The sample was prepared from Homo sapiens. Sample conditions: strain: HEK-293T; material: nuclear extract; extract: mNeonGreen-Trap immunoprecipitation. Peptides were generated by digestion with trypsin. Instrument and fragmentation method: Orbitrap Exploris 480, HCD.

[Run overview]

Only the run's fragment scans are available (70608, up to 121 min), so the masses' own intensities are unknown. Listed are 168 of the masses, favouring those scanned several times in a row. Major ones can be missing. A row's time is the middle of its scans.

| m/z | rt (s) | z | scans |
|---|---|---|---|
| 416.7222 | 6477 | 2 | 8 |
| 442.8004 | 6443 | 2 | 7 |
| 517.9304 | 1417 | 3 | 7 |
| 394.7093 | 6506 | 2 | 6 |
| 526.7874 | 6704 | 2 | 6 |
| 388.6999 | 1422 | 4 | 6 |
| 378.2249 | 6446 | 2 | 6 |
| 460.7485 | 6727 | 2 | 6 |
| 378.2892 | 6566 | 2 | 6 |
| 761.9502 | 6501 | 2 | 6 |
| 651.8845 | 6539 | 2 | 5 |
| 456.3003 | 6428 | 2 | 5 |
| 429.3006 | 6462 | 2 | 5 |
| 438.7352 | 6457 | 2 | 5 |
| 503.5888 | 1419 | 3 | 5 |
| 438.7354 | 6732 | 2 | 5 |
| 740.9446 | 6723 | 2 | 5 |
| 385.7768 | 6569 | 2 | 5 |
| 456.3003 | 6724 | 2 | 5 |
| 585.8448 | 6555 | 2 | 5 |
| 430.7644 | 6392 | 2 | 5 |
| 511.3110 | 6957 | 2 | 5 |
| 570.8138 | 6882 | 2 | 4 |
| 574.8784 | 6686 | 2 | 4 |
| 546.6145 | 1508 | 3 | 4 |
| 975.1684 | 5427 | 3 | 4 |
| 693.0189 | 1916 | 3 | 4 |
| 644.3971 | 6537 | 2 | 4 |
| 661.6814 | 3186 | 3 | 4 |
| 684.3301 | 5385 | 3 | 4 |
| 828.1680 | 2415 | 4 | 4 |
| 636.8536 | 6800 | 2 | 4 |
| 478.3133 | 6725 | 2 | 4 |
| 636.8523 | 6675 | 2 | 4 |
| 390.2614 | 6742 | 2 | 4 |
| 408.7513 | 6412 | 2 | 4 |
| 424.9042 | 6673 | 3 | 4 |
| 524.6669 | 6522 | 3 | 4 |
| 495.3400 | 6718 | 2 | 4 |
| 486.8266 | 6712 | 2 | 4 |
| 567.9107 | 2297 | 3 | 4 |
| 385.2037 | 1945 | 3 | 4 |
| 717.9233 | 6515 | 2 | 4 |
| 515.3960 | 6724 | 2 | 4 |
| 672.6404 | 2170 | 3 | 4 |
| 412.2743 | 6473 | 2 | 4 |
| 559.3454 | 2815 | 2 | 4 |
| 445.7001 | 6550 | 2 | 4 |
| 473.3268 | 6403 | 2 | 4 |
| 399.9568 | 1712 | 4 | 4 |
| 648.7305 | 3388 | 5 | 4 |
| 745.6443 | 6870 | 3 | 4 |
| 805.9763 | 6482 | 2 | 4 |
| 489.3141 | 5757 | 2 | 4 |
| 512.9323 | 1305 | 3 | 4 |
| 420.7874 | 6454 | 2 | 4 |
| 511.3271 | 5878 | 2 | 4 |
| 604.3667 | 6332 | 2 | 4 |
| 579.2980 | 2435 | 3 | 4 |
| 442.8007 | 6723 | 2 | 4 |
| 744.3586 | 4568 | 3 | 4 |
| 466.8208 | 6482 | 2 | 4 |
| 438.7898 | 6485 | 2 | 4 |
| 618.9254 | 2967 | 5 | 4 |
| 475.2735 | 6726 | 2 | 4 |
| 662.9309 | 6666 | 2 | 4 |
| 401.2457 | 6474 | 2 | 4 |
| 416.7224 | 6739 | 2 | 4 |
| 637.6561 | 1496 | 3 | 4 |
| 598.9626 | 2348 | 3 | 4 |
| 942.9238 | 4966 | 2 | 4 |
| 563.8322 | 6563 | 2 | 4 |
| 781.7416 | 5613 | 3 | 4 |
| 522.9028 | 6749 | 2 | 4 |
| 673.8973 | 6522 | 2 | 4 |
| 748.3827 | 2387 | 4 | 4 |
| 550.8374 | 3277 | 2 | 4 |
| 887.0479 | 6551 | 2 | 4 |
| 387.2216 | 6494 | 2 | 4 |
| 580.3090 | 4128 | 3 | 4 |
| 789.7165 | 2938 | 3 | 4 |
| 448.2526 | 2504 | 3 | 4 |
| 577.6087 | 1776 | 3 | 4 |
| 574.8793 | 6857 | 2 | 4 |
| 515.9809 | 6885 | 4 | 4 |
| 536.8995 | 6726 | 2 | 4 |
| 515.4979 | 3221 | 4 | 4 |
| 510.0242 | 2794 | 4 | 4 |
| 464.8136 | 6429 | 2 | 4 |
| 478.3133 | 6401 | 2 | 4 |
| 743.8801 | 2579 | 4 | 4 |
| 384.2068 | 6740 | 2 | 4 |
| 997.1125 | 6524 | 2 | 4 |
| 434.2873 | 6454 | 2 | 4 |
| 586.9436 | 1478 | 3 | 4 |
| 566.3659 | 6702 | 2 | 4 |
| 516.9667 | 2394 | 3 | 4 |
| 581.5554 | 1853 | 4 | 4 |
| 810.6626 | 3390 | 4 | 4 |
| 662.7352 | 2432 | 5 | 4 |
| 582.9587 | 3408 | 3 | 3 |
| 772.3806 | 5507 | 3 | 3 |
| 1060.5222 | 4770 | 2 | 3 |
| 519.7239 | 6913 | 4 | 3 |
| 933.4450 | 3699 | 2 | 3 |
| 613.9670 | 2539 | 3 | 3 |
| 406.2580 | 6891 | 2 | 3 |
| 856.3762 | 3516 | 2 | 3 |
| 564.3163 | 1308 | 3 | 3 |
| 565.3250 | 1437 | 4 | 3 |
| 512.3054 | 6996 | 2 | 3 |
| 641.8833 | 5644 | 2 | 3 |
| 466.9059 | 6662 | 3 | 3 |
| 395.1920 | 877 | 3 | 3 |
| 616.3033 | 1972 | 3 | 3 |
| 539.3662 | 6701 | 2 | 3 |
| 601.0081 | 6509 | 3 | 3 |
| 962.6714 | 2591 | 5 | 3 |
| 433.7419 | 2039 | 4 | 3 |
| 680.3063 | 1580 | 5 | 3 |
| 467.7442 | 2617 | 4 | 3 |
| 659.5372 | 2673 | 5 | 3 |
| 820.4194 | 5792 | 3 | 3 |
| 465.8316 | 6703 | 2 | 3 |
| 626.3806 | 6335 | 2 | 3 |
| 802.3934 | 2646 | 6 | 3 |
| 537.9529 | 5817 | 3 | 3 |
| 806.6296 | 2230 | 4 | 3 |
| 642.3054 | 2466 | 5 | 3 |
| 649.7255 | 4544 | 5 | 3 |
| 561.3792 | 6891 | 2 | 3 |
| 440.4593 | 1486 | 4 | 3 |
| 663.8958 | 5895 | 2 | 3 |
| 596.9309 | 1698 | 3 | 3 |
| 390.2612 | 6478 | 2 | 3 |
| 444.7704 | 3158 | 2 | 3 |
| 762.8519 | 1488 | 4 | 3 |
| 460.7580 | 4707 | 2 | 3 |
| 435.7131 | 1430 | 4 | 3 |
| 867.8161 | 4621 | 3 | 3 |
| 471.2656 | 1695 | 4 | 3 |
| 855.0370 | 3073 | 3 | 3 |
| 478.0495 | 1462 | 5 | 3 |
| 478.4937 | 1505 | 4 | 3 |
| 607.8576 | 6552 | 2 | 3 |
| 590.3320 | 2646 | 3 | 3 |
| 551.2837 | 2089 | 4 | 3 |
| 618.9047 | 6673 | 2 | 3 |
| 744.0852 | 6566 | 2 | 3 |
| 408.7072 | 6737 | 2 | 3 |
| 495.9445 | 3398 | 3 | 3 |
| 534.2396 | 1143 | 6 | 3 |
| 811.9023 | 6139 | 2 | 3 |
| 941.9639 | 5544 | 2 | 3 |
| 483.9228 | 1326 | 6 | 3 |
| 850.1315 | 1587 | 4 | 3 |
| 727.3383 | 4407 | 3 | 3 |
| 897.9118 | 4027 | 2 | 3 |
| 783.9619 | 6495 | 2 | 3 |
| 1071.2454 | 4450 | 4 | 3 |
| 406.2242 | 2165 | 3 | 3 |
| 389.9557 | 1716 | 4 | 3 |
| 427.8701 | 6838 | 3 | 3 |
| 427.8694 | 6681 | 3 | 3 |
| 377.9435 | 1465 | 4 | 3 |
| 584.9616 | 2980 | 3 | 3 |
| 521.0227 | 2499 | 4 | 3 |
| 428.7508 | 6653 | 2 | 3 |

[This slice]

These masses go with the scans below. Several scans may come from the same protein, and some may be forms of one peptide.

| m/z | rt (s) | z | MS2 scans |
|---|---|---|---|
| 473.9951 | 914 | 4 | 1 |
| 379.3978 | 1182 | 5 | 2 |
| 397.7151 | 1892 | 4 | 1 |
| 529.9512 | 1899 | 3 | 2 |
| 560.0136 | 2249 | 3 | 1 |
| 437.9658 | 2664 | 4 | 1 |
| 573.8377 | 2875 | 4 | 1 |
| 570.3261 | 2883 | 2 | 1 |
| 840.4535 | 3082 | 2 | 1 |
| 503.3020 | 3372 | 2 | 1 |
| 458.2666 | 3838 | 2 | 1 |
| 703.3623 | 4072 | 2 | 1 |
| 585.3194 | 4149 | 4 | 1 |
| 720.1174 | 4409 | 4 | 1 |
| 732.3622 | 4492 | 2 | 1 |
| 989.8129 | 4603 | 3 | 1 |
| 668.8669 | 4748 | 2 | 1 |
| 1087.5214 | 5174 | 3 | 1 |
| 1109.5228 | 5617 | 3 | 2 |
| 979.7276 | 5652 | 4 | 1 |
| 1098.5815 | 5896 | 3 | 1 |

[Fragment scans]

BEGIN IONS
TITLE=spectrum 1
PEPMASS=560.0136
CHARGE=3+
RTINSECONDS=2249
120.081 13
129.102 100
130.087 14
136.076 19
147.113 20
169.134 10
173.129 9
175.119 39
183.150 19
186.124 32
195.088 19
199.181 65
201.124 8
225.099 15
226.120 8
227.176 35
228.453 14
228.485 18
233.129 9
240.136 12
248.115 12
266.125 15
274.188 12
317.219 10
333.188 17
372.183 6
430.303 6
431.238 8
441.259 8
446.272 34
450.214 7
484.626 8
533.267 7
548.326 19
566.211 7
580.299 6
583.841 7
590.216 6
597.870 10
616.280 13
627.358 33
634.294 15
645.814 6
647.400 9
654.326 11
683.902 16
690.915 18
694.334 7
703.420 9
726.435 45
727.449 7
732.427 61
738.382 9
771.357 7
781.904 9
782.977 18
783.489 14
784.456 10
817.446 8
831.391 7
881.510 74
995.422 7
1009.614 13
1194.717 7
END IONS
Suggested sequence: ILASVGKKPPQEIGIK
Chance of being right: 0.99
From: Integrator complex subunit 6-like (INTS6L, Q5JSJ4)
Peak labels: 129.10 (y1-H2O) | 130.09 (y1-NH3) | 147.11 (y1) | 199.18 (a2) | 227.18 (b2) | 317.22 (y3) | 430.30 (y4) | 441.26 (y8^2) | 484.63 (y14^3) | 597.87 (y11^2) | 647.40 (y12^2) | 690.92 (y13^2) | 726.44 (y14^2) | 782.98 (y15^2) | 784.46 (y7) | 881.51 (y8) | 1009.61 (y9) | 1194.72 (y11)
Further peaks fit a co-eluting peptide: HGAPSPSHPISAPQAAAAAALRR/4 at m/z 559.30, with 175.12 (y1) | 195.09 (b2) | 266.13 (b3) | 450.21 (b5) | 634.29 (b7) | 771.36 (b8)

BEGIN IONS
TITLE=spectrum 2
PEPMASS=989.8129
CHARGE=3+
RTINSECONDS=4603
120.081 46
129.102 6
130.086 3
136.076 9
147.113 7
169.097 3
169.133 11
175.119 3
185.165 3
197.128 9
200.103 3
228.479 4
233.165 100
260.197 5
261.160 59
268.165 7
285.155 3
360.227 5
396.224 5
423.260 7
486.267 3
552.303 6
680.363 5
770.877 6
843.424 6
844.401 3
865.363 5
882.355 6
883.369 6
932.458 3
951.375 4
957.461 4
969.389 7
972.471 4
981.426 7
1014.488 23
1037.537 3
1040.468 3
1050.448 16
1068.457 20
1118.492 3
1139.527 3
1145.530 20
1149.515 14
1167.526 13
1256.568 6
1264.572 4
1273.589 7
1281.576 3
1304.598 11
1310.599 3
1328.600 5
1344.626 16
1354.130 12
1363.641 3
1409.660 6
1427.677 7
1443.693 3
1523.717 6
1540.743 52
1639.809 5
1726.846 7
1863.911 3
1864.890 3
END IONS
Suggested sequence: FIVGQDEDSLHSVPVAQMGNYQEYLK
Chance of being right: 0.99
From: Integrator complex subunit 6-like (INTS6L, Q5JSJ4)
Peak labels: 120.08 (F immonium) | 129.10 (y1-H2O) | 130.09 (y1-NH3) | 136.08 (Y immonium) | 147.11 (y1) | 169.13 (internal VP-CO) | 197.13 (internal VP) | 200.10 (internal AQ) | 233.17 (a2) | 260.20 (y2) | 261.16 (b2) | 268.17 (internal PVA) | 285.16 (internal VGQ) | 360.23 (b3) | 396.22 (internal PVAQ) | 423.26 (y3) | 552.30 (y4) | 680.36 (y5) | 770.88 (y13^2) | 843.42 (y6) | 932.46 (y16^2) | 957.46 (y7) | 1014.49 (y8) | 1145.53 (y9) | 1256.57 (y10-NH3) | 1264.57 (b23-NH3^2) | 1273.59 (y10) | 1304.60 (y23^2) | 1310.60 (b12-H2O) | 1328.60 (b12) | 1344.63 (y11) | 1354.13 (y24^2) | 1409.66 (b13-H2O) | 1427.68 (b13) | 1443.69 (y12) | 1523.72 (y13-NH3) | 1540.74 (y13) | 1639.81 (y14) | 1726.85 (y15) | 1863.91 (y16)

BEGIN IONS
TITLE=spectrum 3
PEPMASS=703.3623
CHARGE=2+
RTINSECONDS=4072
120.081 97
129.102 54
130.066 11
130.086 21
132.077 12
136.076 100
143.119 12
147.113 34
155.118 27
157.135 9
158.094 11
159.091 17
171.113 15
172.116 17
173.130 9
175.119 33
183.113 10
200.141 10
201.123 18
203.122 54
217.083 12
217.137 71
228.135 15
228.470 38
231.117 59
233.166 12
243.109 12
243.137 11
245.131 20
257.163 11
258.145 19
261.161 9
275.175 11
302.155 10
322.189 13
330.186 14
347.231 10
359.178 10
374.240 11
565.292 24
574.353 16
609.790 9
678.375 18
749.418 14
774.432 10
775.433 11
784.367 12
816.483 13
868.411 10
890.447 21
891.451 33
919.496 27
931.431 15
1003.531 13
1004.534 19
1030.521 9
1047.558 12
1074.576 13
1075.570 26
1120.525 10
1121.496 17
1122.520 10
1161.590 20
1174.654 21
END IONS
Suggested sequence: MLNQCLESLVQK
Chance of being right: 0.99
From: Integrator complex subunit 6-like (INTS6L, Q5JSJ4) (or a close relative)
Peak labels: 129.10 (y1-H2O) | 130.09 (y1-NH3) | 147.11 (y1) | 217.14 (a2) | 245.13 (b2) | 257.16 (y2-H2O) | 258.15 (y2-NH3) | 275.18 (y2) | 359.18 (b3) | 374.24 (y3) | 574.35 (y5) | 816.48 (y7) | 919.50 (y8) | 1030.52 (y9-NH3) | 1047.56 (y9) | 1161.59 (y10)
Further peaks fit a co-eluting peptide: VMVALGEEDLSIK/2 at m/z 702.38, with 231.12 (b2) | 330.19 (b3) | 347.23 (y3) | 890.45 (y8) | 1003.53 (y9) | 1074.58 (y10)

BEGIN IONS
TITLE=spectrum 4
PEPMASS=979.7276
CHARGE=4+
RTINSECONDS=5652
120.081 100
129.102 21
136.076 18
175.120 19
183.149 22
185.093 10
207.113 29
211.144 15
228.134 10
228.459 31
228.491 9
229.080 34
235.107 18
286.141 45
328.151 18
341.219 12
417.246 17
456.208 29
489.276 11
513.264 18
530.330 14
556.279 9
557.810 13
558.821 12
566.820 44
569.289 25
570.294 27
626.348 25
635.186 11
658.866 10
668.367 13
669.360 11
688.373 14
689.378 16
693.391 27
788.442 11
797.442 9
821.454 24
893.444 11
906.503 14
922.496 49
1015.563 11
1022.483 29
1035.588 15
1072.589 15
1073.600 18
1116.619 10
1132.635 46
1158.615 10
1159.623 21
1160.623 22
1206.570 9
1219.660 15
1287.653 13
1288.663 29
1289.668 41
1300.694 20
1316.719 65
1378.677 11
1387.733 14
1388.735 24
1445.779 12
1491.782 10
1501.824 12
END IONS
Suggested sequence: FSCVDCEPM[Oxidation]VIDKLPFD[Dehydrated]KYELEPSPLTQYILER
Chance of being right: 0.10
Next best: FSCVD[Dehydrated]CEPM[Oxidation]VIDKLPFDKYELEPSPLTQYILER (confidence 0.10); FSCVDCEPM[Oxidation]VID[Dehydrated]KLPFDKYELEPSPLTQYILER (confidence 0.10)
From: Integrator complex subunit 6-like (INTS6L, Q5JSJ4), if the peptide is right
Peak labels under the best match: 120.08 (F immonium) | 136.08 (Y immonium) | 175.12 (y1) | 207.11 (a2) | 235.11 (b2) | 417.25 (y3) | 530.33 (y4) | 557.81 (y9-H2O^2) | 566.82 (y9^2) | 658.87 (y11^2) | 693.39 (y5) | 821.45 (y6) | 922.50 (y7) | 1035.59 (y8) | 1132.64 (y9) | 1219.66 (y10) | 1316.72 (y11) | 1445.78 (y12)

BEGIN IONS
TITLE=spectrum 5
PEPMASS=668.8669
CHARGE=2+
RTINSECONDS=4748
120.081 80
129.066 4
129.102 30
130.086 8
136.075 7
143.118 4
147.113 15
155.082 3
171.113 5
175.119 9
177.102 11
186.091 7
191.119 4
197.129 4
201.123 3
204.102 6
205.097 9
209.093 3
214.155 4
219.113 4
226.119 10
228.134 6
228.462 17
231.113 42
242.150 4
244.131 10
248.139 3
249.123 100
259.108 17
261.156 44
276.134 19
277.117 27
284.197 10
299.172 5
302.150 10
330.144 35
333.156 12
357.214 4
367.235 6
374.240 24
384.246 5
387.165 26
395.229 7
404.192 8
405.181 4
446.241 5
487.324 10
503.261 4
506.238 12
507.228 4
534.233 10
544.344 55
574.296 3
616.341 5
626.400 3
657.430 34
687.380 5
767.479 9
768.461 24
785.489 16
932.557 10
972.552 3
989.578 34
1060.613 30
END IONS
Suggested sequence: EFAGFQIGLLNK
Chance of being right: 0.99
From: Integrator complex subunit 6-like (INTS6L, Q5JSJ4)
Peak labels: 120.08 (F immonium) | 129.07 (internal AG) | 129.10 (y1-H2O) | 130.09 (y1-NH3) | 143.12 (internal IG-CO) | 147.11 (y1) | 171.11 (internal IG) | 177.10 (internal GF-CO) | 191.12 (internal FA-CO) | 205.10 (internal GF) | 214.16 (internal QI-CO) | 219.11 (internal FA) | 228.13 (internal LN) | 242.15 (internal QI) | 244.13 (y2-NH3) | 248.14 (internal FQ-CO) | 249.12 (a2) | 259.11 (b2-H2O) | 261.16 (y2) | 276.13 (internal FQ) | 277.12 (b2) | 284.20 (internal IGL) | 299.17 (internal QIG) | 330.14 (b3-H2O) | 333.16 (internal GFQ) | 357.21 (y3-NH3) | 374.24 (y3) | 387.17 (b4-H2O) | 404.19 (internal AGFQ) | 405.18 (b4) | 446.24 (internal GFQI) | 487.32 (y4) | 534.23 (b5-H2O) | 544.34 (y5) | 657.43 (y6) | 768.46 (y7-NH3) | 785.49 (y7) | 932.56 (y8) | 972.55 (y9-NH3) | 989.58 (y9) | 1060.61 (y10)

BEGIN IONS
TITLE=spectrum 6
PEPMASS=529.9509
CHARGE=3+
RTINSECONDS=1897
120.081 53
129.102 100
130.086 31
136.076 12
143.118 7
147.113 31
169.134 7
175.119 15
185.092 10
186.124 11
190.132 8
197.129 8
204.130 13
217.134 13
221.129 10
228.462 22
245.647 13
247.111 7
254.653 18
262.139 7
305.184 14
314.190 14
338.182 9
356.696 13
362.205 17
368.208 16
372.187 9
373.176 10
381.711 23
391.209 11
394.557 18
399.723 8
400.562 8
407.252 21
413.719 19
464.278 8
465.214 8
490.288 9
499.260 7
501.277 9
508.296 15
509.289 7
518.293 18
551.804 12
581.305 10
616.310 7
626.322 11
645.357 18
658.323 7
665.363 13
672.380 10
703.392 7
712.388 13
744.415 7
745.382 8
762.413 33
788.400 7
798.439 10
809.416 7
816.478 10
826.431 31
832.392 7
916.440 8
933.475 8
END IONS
Suggested sequence: RLHTFGNPFKQDK
Chance of being right: 0.99
From: Integrator complex subunit 6-like (INTS6L, Q5JSJ4)
Peak labels: 120.08 (F immonium) | 129.10 (y1-H2O) | 130.09 (y1-NH3) | 147.11 (y1) | 204.13 (b3^2) | 245.65 (b4-H2O^2) | 254.65 (b4^2) | 262.14 (y2) | 356.70 (b6^2) | 372.19 (y3-H2O) | 373.18 (y3-NH3) | 381.71 (y6^2) | 407.25 (b3) | 413.72 (b7^2) | 490.29 (b4-H2O) | 508.30 (b4) | 518.29 (y4) | 616.31 (internal PFKQD) | 665.36 (y5) | 712.39 (b6) | 745.38 (y6-NH3) | 762.41 (y6) | 798.44 (a7) | 826.43 (b7) | 933.48 (y8)

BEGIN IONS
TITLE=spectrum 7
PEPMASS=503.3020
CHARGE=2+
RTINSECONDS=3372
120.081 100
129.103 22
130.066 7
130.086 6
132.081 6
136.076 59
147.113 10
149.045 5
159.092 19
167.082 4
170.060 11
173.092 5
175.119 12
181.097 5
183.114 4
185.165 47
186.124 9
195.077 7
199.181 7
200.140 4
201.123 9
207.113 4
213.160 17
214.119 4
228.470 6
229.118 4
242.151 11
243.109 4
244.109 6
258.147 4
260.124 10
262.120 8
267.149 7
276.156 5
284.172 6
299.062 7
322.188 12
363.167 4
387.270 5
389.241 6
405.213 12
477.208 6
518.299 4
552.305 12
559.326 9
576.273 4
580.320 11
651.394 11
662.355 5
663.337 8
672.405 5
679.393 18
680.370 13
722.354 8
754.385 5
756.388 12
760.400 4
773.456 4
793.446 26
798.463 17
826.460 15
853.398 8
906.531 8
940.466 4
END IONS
Suggested sequence: VLIQYLEK
Chance of being right: 0.99
From: Integrator complex subunit 6-like (INTS6L, Q5JSJ4)
Peak labels: 129.10 (y1-H2O) | 130.09 (y1-NH3) | 136.08 (Y immonium) | 147.11 (y1) | 185.17 (a2) | 213.16 (b2) | 258.15 (y2-H2O) | 276.16 (y2) | 389.24 (y3) | 405.21 (internal IQY) | 518.30 (internal LIQY) | 552.31 (y4) | 662.36 (y5-H2O) | 663.34 (y5-NH3) | 680.37 (y5) | 793.45 (y6) | 906.53 (y7)
Further peaks fit a co-eluting peptide: YAQNVAFFNVMTEAHHK/4 at m/z 502.49, with 284.17 (y2) | 363.17 (b3) | 477.21 (b4) | 722.35 (y6) | 853.40 (y7)

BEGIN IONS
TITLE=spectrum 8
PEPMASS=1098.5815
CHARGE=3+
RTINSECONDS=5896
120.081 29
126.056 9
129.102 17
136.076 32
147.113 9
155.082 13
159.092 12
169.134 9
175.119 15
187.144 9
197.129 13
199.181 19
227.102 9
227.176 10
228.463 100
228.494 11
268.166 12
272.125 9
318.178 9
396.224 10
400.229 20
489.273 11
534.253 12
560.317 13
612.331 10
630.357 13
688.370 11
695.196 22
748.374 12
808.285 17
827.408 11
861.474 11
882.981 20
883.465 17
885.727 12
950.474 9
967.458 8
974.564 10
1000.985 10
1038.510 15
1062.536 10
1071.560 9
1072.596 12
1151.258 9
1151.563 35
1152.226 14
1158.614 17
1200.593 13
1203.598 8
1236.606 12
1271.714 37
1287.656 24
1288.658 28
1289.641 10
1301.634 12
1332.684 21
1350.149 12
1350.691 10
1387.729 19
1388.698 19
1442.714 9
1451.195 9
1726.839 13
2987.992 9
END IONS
Suggested sequence: LISGIDNYGQGRNPFFLEPSILITITDGNK with an M+1 precursor
Chance of being right: 0.90
From: Integrator complex subunit 6-like (INTS6L, Q5JSJ4)
Peak labels: 120.08 (F immonium) | 129.10 (y1-H2O) | 136.08 (Y immonium) | 147.11 (y1) | 199.18 (a2) | 227.18 (b2) | 318.18 (y3) | 534.25 (y5) | 748.37 (y7) | 861.47 (y8) | 974.56 (y9) | 1151.56 (b21-NH3^2) | 1271.71 (y12) | 1388.70 (b13)

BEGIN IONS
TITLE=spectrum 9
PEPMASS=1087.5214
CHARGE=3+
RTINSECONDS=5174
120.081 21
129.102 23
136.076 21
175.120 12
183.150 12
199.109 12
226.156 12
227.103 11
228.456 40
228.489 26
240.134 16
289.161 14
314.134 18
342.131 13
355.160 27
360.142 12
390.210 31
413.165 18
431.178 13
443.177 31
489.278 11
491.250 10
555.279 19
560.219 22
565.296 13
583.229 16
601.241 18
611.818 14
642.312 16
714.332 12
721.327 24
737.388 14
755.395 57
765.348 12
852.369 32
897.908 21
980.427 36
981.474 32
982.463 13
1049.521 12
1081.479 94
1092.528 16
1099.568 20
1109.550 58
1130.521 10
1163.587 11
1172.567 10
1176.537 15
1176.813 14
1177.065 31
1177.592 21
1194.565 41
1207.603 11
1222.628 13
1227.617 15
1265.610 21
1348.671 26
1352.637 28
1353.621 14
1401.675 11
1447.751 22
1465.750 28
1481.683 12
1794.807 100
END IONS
Suggested sequence: LPGVASTEPEQLGSVPTDESAITQMCEVTGGR with an M+1 precursor
Chance of being right: 0.98
From: Integrator complex subunit 6-like (INTS6L, Q5JSJ4)
Peak labels: 175.12 (y1) | 183.15 (a2) | 199.11 (internal PT) | 227.10 (internal EP) | 289.16 (y3) | 314.13 (internal PTD) | 355.16 (internal PEQ) | 390.21 (y4) | 443.18 (internal PTDE) | 489.28 (y5) | 721.33 (y7) | 737.39 (b8-H2O) | 755.40 (b8) | 852.37 (y8) | 897.91 (y17^2) | 980.43 (y9) | 981.47 (b10) | 1081.48 (y10) | 1092.53 (b11-NH3) | 1109.55 (b11) | 1176.54 (y11-H2O) | 1194.57 (y11) | 1222.63 (b12) | 1265.61 (y12) | 1348.67 (b14-H2O) | 1352.64 (y13) | 1447.75 (b15-H2O) | 1465.75 (b15) | 1481.68 (y14) | 1794.81 (y17)

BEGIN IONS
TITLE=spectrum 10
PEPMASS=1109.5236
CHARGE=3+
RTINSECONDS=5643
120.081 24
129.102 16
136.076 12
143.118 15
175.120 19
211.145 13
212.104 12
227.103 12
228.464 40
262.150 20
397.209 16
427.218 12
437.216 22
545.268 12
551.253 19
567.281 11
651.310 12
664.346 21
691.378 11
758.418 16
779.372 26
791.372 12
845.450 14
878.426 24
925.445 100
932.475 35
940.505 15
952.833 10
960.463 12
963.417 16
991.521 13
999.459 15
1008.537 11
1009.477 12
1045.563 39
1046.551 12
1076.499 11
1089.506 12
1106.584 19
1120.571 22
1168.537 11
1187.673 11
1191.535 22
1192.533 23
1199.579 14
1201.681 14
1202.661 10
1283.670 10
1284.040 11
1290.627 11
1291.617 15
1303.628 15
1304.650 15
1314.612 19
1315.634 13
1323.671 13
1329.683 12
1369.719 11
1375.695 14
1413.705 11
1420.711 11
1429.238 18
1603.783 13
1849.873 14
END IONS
Suggested sequence: SAPSELINM[Oxidation]TGDLMPPNQVDSLSDDFTSLSK with an M+1 precursor
Chance of being right: 0.30
Next best: SAPSELINMTGDLM[Oxidation]PPNQVDSLSDDFTSLSK with an M+1 precursor (confidence 0.25)
From: Integrator complex subunit 6-like (INTS6L, Q5JSJ4), if the peptide is right
Peak labels under the best match: 120.08 (F immonium) | 129.10 (y1-H2O) | 567.28 (b6-H2O) | 925.45 (y17^2) | 999.46 (y9) | 1199.58 (y11) | 1314.61 (y12) | 1849.87 (y17)

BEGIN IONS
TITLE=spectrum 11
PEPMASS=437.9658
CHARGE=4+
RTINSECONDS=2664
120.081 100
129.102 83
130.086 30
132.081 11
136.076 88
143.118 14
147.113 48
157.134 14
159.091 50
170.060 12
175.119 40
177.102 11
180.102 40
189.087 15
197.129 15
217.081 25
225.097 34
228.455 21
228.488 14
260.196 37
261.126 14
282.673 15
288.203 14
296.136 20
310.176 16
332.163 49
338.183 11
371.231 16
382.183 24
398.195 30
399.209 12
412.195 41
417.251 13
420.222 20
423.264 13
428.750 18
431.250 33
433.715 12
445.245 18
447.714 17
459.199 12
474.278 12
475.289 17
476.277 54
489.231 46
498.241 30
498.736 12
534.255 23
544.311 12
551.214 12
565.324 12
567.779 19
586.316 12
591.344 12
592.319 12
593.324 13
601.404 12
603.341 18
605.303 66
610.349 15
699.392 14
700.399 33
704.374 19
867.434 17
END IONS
Suggested sequence: AGWKENHATFMSELK
Chance of being right: 0.90
From: Integrator complex subunit 6-like (INTS6L, Q5JSJ4)
Peak labels: 120.08 (F immonium) | 129.10 (y1-H2O) | 130.09 (y1-NH3) | 147.11 (y1) | 159.09 (W immonium) | 260.20 (y2) | 371.23 (y3-H2O) | 412.20 (b7^2) | 433.72 (p-NH3^4) | 447.71 (b8^2) | 476.28 (y4) | 489.23 (b9-H2O^2) | 498.24 (b9^2)
Further peaks fit a co-eluting peptide: LM[Oxidation]ALYVASHYK/3 at m/z 437.90, with 261.13 (b2) | 310.18 (y2) | 332.16 (b3) | 445.25 (b4) | 605.30 (y5) | 704.37 (y6) | 867.43 (y7)

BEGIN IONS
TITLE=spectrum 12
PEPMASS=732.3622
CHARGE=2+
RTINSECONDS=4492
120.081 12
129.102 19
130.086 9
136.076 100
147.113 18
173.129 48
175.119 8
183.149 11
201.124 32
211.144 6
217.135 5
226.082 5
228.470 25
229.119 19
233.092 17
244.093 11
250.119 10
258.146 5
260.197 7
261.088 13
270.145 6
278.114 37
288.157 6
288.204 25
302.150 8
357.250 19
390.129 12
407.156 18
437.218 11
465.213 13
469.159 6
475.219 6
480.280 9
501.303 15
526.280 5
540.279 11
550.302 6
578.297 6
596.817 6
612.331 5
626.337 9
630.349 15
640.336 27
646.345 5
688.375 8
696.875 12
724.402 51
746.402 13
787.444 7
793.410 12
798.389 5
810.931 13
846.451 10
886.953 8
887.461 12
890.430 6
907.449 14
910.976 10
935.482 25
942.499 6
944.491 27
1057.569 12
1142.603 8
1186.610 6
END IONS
Suggested sequence: YNELGYPFGYLK
Chance of being right: 0.99
From: Integrator complex subunit 6-like (INTS6L, Q5JSJ4)
Peak labels: 120.08 (F immonium) | 129.10 (y1-H2O) | 130.09 (y1-NH3) | 136.08 (Y immonium) | 147.11 (y1) | 250.12 (a2) | 260.20 (y2) | 261.09 (b2-NH3) | 278.11 (b2) | 302.15 (internal PFG) | 390.13 (b3-NH3) | 407.16 (b3) | 465.21 (internal GYPF) | 480.28 (y4) | 578.30 (internal PFGYL) | 724.40 (y6) | 887.46 (y7) | 944.49 (y8) | 1057.57 (y9) | 1186.61 (y10)

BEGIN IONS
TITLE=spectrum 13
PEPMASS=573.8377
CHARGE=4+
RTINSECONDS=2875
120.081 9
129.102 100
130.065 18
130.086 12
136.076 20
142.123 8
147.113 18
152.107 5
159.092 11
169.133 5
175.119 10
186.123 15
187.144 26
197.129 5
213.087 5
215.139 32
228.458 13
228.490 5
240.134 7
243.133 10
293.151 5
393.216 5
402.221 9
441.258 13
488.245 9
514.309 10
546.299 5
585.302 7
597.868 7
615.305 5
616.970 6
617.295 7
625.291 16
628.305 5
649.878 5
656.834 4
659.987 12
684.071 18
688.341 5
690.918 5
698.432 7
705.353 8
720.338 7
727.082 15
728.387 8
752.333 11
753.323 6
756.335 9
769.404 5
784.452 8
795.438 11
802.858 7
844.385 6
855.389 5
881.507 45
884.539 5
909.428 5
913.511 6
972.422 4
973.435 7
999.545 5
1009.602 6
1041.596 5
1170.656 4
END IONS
Relative to scan 1, this peptide measures about 614.30 Da heavier. Recurring here: that scan's y1, y7, y8, y8^2, y9, y11^2 and y13^2.
Suggested sequence: LESERILASVGKKPPQEIGIK
Chance of being right: 0.99
From: Integrator complex subunit 6-like (INTS6L, Q5JSJ4)
Peak labels: 129.10 (y1-H2O) | 130.09 (y1-NH3) | 147.11 (y1) | 215.14 (a2) | 243.13 (b2) | 441.26 (y8^2) | 597.87 (y11^2) | 615.31 (b5) | 684.07 (y19^3) | 690.92 (y13^2) | 727.08 (y20^3) | 728.39 (b6) | 784.45 (y7) | 881.51 (y8) | 999.55 (b9) | 1009.60 (y9)

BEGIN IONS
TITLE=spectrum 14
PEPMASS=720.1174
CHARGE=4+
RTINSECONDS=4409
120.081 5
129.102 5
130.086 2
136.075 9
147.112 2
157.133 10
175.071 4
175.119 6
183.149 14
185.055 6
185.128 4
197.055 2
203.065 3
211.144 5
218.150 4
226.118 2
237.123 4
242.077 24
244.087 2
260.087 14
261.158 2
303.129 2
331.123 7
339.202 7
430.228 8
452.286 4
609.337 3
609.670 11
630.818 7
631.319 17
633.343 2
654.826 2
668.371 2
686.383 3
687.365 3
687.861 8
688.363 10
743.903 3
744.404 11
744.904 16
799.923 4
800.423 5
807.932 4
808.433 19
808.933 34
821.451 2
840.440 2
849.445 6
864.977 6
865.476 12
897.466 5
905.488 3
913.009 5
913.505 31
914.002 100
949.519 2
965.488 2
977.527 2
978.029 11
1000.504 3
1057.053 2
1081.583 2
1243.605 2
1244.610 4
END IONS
Suggested sequence: AITYNAMLAETSTVFHQNDVKIPDAK
Chance of being right: 0.60
From: Transmembrane protein 70, mitochondrial (TMEM70, Q9BUB7), if the peptide is right
Peak labels: 120.08 (F immonium) | 129.10 (y1-H2O) | 130.09 (y1-NH3) | 136.08 (Y immonium) | 147.11 (y1) | 157.13 (a2) | 185.13 (b2) | 218.15 (y2) | 430.23 (y4) | 1000.50 (y18^2) | 1057.05 (y19^2)

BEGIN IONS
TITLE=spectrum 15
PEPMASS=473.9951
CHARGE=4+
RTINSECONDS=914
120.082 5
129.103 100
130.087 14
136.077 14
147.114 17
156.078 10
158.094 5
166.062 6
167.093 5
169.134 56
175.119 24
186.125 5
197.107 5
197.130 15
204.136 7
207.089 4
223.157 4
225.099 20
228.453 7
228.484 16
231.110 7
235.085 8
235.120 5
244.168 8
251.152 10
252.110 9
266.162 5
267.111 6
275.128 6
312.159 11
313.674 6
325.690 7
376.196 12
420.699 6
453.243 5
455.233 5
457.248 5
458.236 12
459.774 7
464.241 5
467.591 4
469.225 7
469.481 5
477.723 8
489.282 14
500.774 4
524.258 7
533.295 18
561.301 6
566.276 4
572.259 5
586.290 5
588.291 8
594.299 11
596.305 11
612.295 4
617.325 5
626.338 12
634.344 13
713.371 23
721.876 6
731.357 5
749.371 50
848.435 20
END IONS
Suggested sequence: INSHHLHNNISHINSR
Chance of being right: 0.90
From: Integrator complex subunit 6-like (INTS6L, Q5JSJ4)
Peak labels: 158.09 (y1-NH3) | 175.12 (y1) | 313.67 (y5^2) | 376.20 (y3) | 489.28 (y4) | 572.26 (b5-NH3) | 596.31 (y10^2) | 626.34 (y5) | 713.37 (y6)

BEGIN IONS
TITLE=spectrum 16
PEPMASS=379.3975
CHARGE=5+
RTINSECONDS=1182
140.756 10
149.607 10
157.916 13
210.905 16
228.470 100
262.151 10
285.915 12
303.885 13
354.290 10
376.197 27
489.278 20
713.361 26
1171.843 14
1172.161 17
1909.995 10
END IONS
Same neutral mass as scan 15, at another charge, but 4 min later. Recurring here: that scan's y3, y4 and y6.
Suggested sequence: INSHHLHNNISHINSR
Chance of being right: 0.90
From: Integrator complex subunit 6-like (INTS6L, Q5JSJ4)
Peak labels: 262.15 (y2) | 376.20 (y3) | 489.28 (y4) | 713.36 (y6)

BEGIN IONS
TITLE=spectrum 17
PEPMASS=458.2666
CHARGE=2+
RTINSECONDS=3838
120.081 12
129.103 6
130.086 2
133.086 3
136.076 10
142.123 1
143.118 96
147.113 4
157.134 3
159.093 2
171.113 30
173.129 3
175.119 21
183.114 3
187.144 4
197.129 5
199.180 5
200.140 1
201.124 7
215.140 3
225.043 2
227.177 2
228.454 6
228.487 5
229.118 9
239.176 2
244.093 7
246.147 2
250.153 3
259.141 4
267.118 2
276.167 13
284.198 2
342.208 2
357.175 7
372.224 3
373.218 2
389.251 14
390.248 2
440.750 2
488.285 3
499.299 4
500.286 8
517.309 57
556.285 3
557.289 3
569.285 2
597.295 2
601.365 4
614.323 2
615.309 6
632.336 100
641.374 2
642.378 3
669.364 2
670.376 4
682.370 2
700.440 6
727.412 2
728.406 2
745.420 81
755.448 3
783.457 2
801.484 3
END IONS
Suggested sequence: GLLDQLTR
Chance of being right: 0.99
From: Integrator complex subunit 6-like (INTS6L, Q5JSJ4)
Peak labels: 143.12 (a2) | 171.11 (b2) | 175.12 (y1) | 187.14 (internal LT-CO) | 197.13 (internal LT-H2O) | 199.18 (internal LL-CO) | 201.12 (internal LD-CO) | 215.14 (internal LT) | 227.18 (internal LL) | 229.12 (internal LD) | 244.09 (internal DQ) | 250.15 (y4-H2O^2) | 259.14 (y2-NH3) | 276.17 (y2) | 284.20 (b3) | 357.18 (internal LDQ) | 372.22 (y3-NH3) | 373.22 (y6^2) | 389.25 (y3) | 499.30 (y4-H2O) | 500.29 (y4-NH3) | 517.31 (y4) | 614.32 (y5-H2O) | 615.31 (y5-NH3) | 632.34 (y5) | 727.41 (y6-H2O) | 745.42 (y6)

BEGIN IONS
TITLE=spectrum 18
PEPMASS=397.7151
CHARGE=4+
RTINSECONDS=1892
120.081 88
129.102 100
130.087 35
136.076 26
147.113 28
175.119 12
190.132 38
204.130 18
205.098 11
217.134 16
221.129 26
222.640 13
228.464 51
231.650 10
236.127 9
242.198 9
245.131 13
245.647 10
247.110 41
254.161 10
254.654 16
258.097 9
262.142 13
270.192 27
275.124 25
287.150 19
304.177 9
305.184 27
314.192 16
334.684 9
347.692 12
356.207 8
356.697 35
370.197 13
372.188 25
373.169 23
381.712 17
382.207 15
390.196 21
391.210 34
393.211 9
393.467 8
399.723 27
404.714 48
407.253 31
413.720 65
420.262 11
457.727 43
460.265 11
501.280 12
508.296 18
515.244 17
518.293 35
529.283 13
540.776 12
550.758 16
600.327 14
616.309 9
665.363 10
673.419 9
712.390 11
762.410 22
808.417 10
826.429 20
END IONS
The same neutral mass as scan 6, at another charge and at about the same time. Shared peaks include scan 6's b7, b7^2, y1, y2, y4, y5, y6 and y6^2.
Suggested sequence: RLHTFGNPFKQDK
Chance of being right: 0.99
From: Integrator complex subunit 6-like (INTS6L, Q5JSJ4)
Peak labels: 120.08 (F immonium) | 129.10 (y1-H2O) | 130.09 (y1-NH3) | 147.11 (y1) | 204.13 (b3^2) | 205.10 (internal FG) | 242.20 (a2) | 245.65 (b4-H2O^2) | 254.65 (b4^2) | 262.14 (y2) | 270.19 (b2) | 347.69 (b6-H2O^2) | 356.70 (b6^2) | 372.19 (y3-H2O) | 373.17 (y3-NH3) | 381.71 (y6^2) | 390.20 (y3) | 393.21 (p-H2O^4) | 404.71 (b7-H2O^2) | 407.25 (b3) | 413.72 (b7^2) | 501.28 (internal PFKQ) | 508.30 (b4) | 518.29 (y4) | 540.78 (y9^2) | 616.31 (internal PFKQD) | 665.36 (y5) | 712.39 (b6) | 762.41 (y6) | 808.42 (b7-H2O) | 826.43 (b7)

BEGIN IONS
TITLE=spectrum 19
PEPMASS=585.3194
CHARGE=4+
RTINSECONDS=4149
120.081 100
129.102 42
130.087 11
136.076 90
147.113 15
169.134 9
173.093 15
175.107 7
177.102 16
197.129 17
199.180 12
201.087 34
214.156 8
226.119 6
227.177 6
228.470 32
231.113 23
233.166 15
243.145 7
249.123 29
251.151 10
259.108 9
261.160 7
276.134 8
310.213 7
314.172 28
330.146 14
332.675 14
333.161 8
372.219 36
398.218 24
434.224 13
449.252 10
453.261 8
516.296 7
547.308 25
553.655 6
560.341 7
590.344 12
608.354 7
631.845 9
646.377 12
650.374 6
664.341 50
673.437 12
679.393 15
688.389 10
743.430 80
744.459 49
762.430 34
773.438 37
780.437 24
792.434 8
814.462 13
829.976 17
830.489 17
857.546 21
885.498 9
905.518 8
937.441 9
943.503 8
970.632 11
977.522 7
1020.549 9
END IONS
Suggested sequence: EFAGFQIGLLNKDLKPQTYR
Chance of being right: 0.90
From: Integrator complex subunit 6-like (INTS6L, Q5JSJ4)
Peak labels: 120.08 (F immonium) | 136.08 (Y immonium) | 249.12 (a2) | 259.11 (b2-H2O) | 276.13 (internal FAG) | 330.15 (b3-H2O) | 332.68 (y5^2) | 453.26 (y7^2) | 553.66 (y14^3) | 631.85 (y10^2) | 664.34 (y5) | 688.39 (y11^2) | 773.44 (y13^2) | 792.43 (y6) | 829.98 (y14^2) | 885.50 (y15-NH3^2) | 905.52 (y7) | 1020.55 (y8)

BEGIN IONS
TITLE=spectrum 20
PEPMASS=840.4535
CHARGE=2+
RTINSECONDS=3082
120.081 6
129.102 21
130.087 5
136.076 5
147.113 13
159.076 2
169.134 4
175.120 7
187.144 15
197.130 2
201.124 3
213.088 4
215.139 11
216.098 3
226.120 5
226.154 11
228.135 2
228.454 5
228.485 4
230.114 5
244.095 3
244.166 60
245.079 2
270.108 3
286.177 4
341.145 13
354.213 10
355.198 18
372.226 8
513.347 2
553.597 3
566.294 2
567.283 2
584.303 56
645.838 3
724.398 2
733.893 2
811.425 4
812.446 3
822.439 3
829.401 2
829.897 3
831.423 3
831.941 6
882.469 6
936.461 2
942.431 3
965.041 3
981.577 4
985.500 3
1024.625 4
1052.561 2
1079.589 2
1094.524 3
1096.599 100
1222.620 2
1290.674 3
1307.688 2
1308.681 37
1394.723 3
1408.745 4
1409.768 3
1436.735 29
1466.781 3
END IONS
Suggested sequence: TLASPLREIDPDQPK
Chance of being right: 0.99
From: Integrator complex subunit 6-like (INTS6L, Q5JSJ4)
Peak labels: 129.10 (y1-H2O) | 130.09 (y1-NH3) | 147.11 (y1) | 159.08 (internal AS) | 187.14 (a2) | 197.13 (b2-H2O) | 213.09 (internal DP) | 215.14 (b2) | 216.10 (internal DQ-CO) | 226.12 (internal QP) | 226.15 (y2-H2O) | 244.10 (internal DQ) | 244.17 (y2) | 286.18 (b3) | 341.15 (internal PDQ) | 354.21 (y3-H2O) | 355.20 (b4-H2O) | 372.23 (y3) | 566.29 (y5-H2O) | 567.28 (y5-NH3) | 584.30 (y5) | 645.84 (b12-H2O^2) | 724.40 (internal PLREID) | 831.94 (p-NH3^2) | 981.58 (b9) | 1096.60 (b10) | 1290.67 (b12-H2O) | 1307.69 (y11) | 1308.68 (b12) | 1394.72 (y12) | 1408.75 (a13) | 1436.74 (b13)

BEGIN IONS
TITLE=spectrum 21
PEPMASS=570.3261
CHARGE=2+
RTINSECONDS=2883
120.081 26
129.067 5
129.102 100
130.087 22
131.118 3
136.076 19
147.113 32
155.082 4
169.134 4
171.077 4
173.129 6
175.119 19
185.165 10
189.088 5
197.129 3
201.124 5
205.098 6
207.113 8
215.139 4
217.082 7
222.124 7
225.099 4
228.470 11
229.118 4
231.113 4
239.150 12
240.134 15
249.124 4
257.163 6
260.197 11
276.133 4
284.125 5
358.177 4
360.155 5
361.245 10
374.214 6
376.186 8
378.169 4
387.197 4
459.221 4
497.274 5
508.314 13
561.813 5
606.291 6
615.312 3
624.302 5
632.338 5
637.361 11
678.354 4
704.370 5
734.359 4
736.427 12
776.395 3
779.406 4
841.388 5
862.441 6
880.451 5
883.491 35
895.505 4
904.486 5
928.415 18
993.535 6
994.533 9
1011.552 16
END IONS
Suggested sequence: KQFVEFTIK
Chance of being right: 0.99
From: Integrator complex subunit 6-like (INTS6L, Q5JSJ4)
Peak labels: 120.08 (F immonium) | 129.10 (y1-H2O) | 130.09 (y1-NH3) | 147.11 (y1) | 197.13 (internal TI-H2O) | 201.12 (internal VE-CO) | 215.14 (internal TI) | 229.12 (internal VE) | 231.11 (internal FT-H2O) | 239.15 (b2-H2O) | 240.13 (b2-NH3) | 249.12 (internal FT) | 257.16 (b2) | 260.20 (y2) | 276.13 (internal QF) | 358.18 (internal FVE-H2O) | 360.16 (internal EFT-H2O) | 361.25 (y3) | 376.19 (internal FVE) | 378.17 (internal EFT) | 387.20 (b3-NH3) | 497.27 (b8^2) | 508.31 (y4) | 561.81 (p-NH3^2) | 615.31 (b5-NH3) | 632.34 (b5) | 637.36 (y5) | 736.43 (y6) | 779.41 (b6) | 862.44 (b7-H2O) | 880.45 (b7) | 883.49 (y7) | 993.54 (b8) | 994.53 (y8-NH3) | 1011.55 (y8)

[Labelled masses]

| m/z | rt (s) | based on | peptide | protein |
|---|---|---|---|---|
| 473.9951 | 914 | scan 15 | INSHHLHNNISHINSR | INTS6L |
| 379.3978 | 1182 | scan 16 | INSHHLHNNISHINSR | INTS6L |
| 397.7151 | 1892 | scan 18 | RLHTFGNPFKQDK | INTS6L |
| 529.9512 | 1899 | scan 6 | RLHTFGNPFKQDK | INTS6L |
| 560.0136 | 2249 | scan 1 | ILASVGKKPPQEIGIK | INTS6L |
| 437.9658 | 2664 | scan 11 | AGWKENHATFMSELK | INTS6L |
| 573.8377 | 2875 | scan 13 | LESERILASVGKKPPQEIGIK | INTS6L |
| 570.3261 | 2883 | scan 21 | KQFVEFTIK | INTS6L |
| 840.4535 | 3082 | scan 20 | TLASPLREIDPDQPK | INTS6L |
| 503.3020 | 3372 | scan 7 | VLIQYLEK | INTS6L |
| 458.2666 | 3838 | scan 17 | GLLDQLTR | INTS6L |
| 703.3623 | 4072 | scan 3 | MLNQCLESLVQK | INTS6L (or a close relative) |
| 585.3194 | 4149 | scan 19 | EFAGFQIGLLNKDLKPQTYR | INTS6L |
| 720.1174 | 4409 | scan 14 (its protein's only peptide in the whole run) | AITYNAMLAETSTVFHQNDVKIPDAK (uncertain) | TMEM70, if the peptide is right (rests on one peptide) |
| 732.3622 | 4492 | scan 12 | YNELGYPFGYLK | INTS6L |
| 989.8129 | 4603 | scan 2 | FIVGQDEDSLHSVPVAQMGNYQEYLK | INTS6L |
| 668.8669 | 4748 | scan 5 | EFAGFQIGLLNK | INTS6L |
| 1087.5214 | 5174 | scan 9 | LPGVASTEPEQLGSVPTDESAITQMCEVTGGR with an M+1 precursor | INTS6L |
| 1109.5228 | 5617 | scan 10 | SAPSELINM[Oxidation]TGDLMPPNQVDSLSDDFTSLSK with an M+1 precursor (only a guess) | INTS6L, if the peptide is right |
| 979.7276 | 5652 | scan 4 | FSCVDCEPM[Oxidation]VIDKLPFD[Dehydrated]KYELEPSPLTQYILER (only a guess) | INTS6L, if the peptide is right |
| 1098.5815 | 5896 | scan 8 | LISGIDNYGQGRNPFFLEPSILITITDGNK with an M+1 precursor | INTS6L |

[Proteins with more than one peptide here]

- Scans 1, 2, 3, 5, 6, 7, 8, 9, 11, 12, 13, 15, 16, 17, 18, 19, 20 and 21: 16 peptides of Integrator complex subunit 6-like (INTS6L, Q5JSJ4). These scans cover residues 64-78, 104-133, 175-206, 215-226, 362-373, 432-452, 491-510, 519-526, 537-590, 814-822, 831-838 and 843-858 of its 861 residues. 1 of the peptides could also come from a close relative. Scans 4 and 10 may belong here too.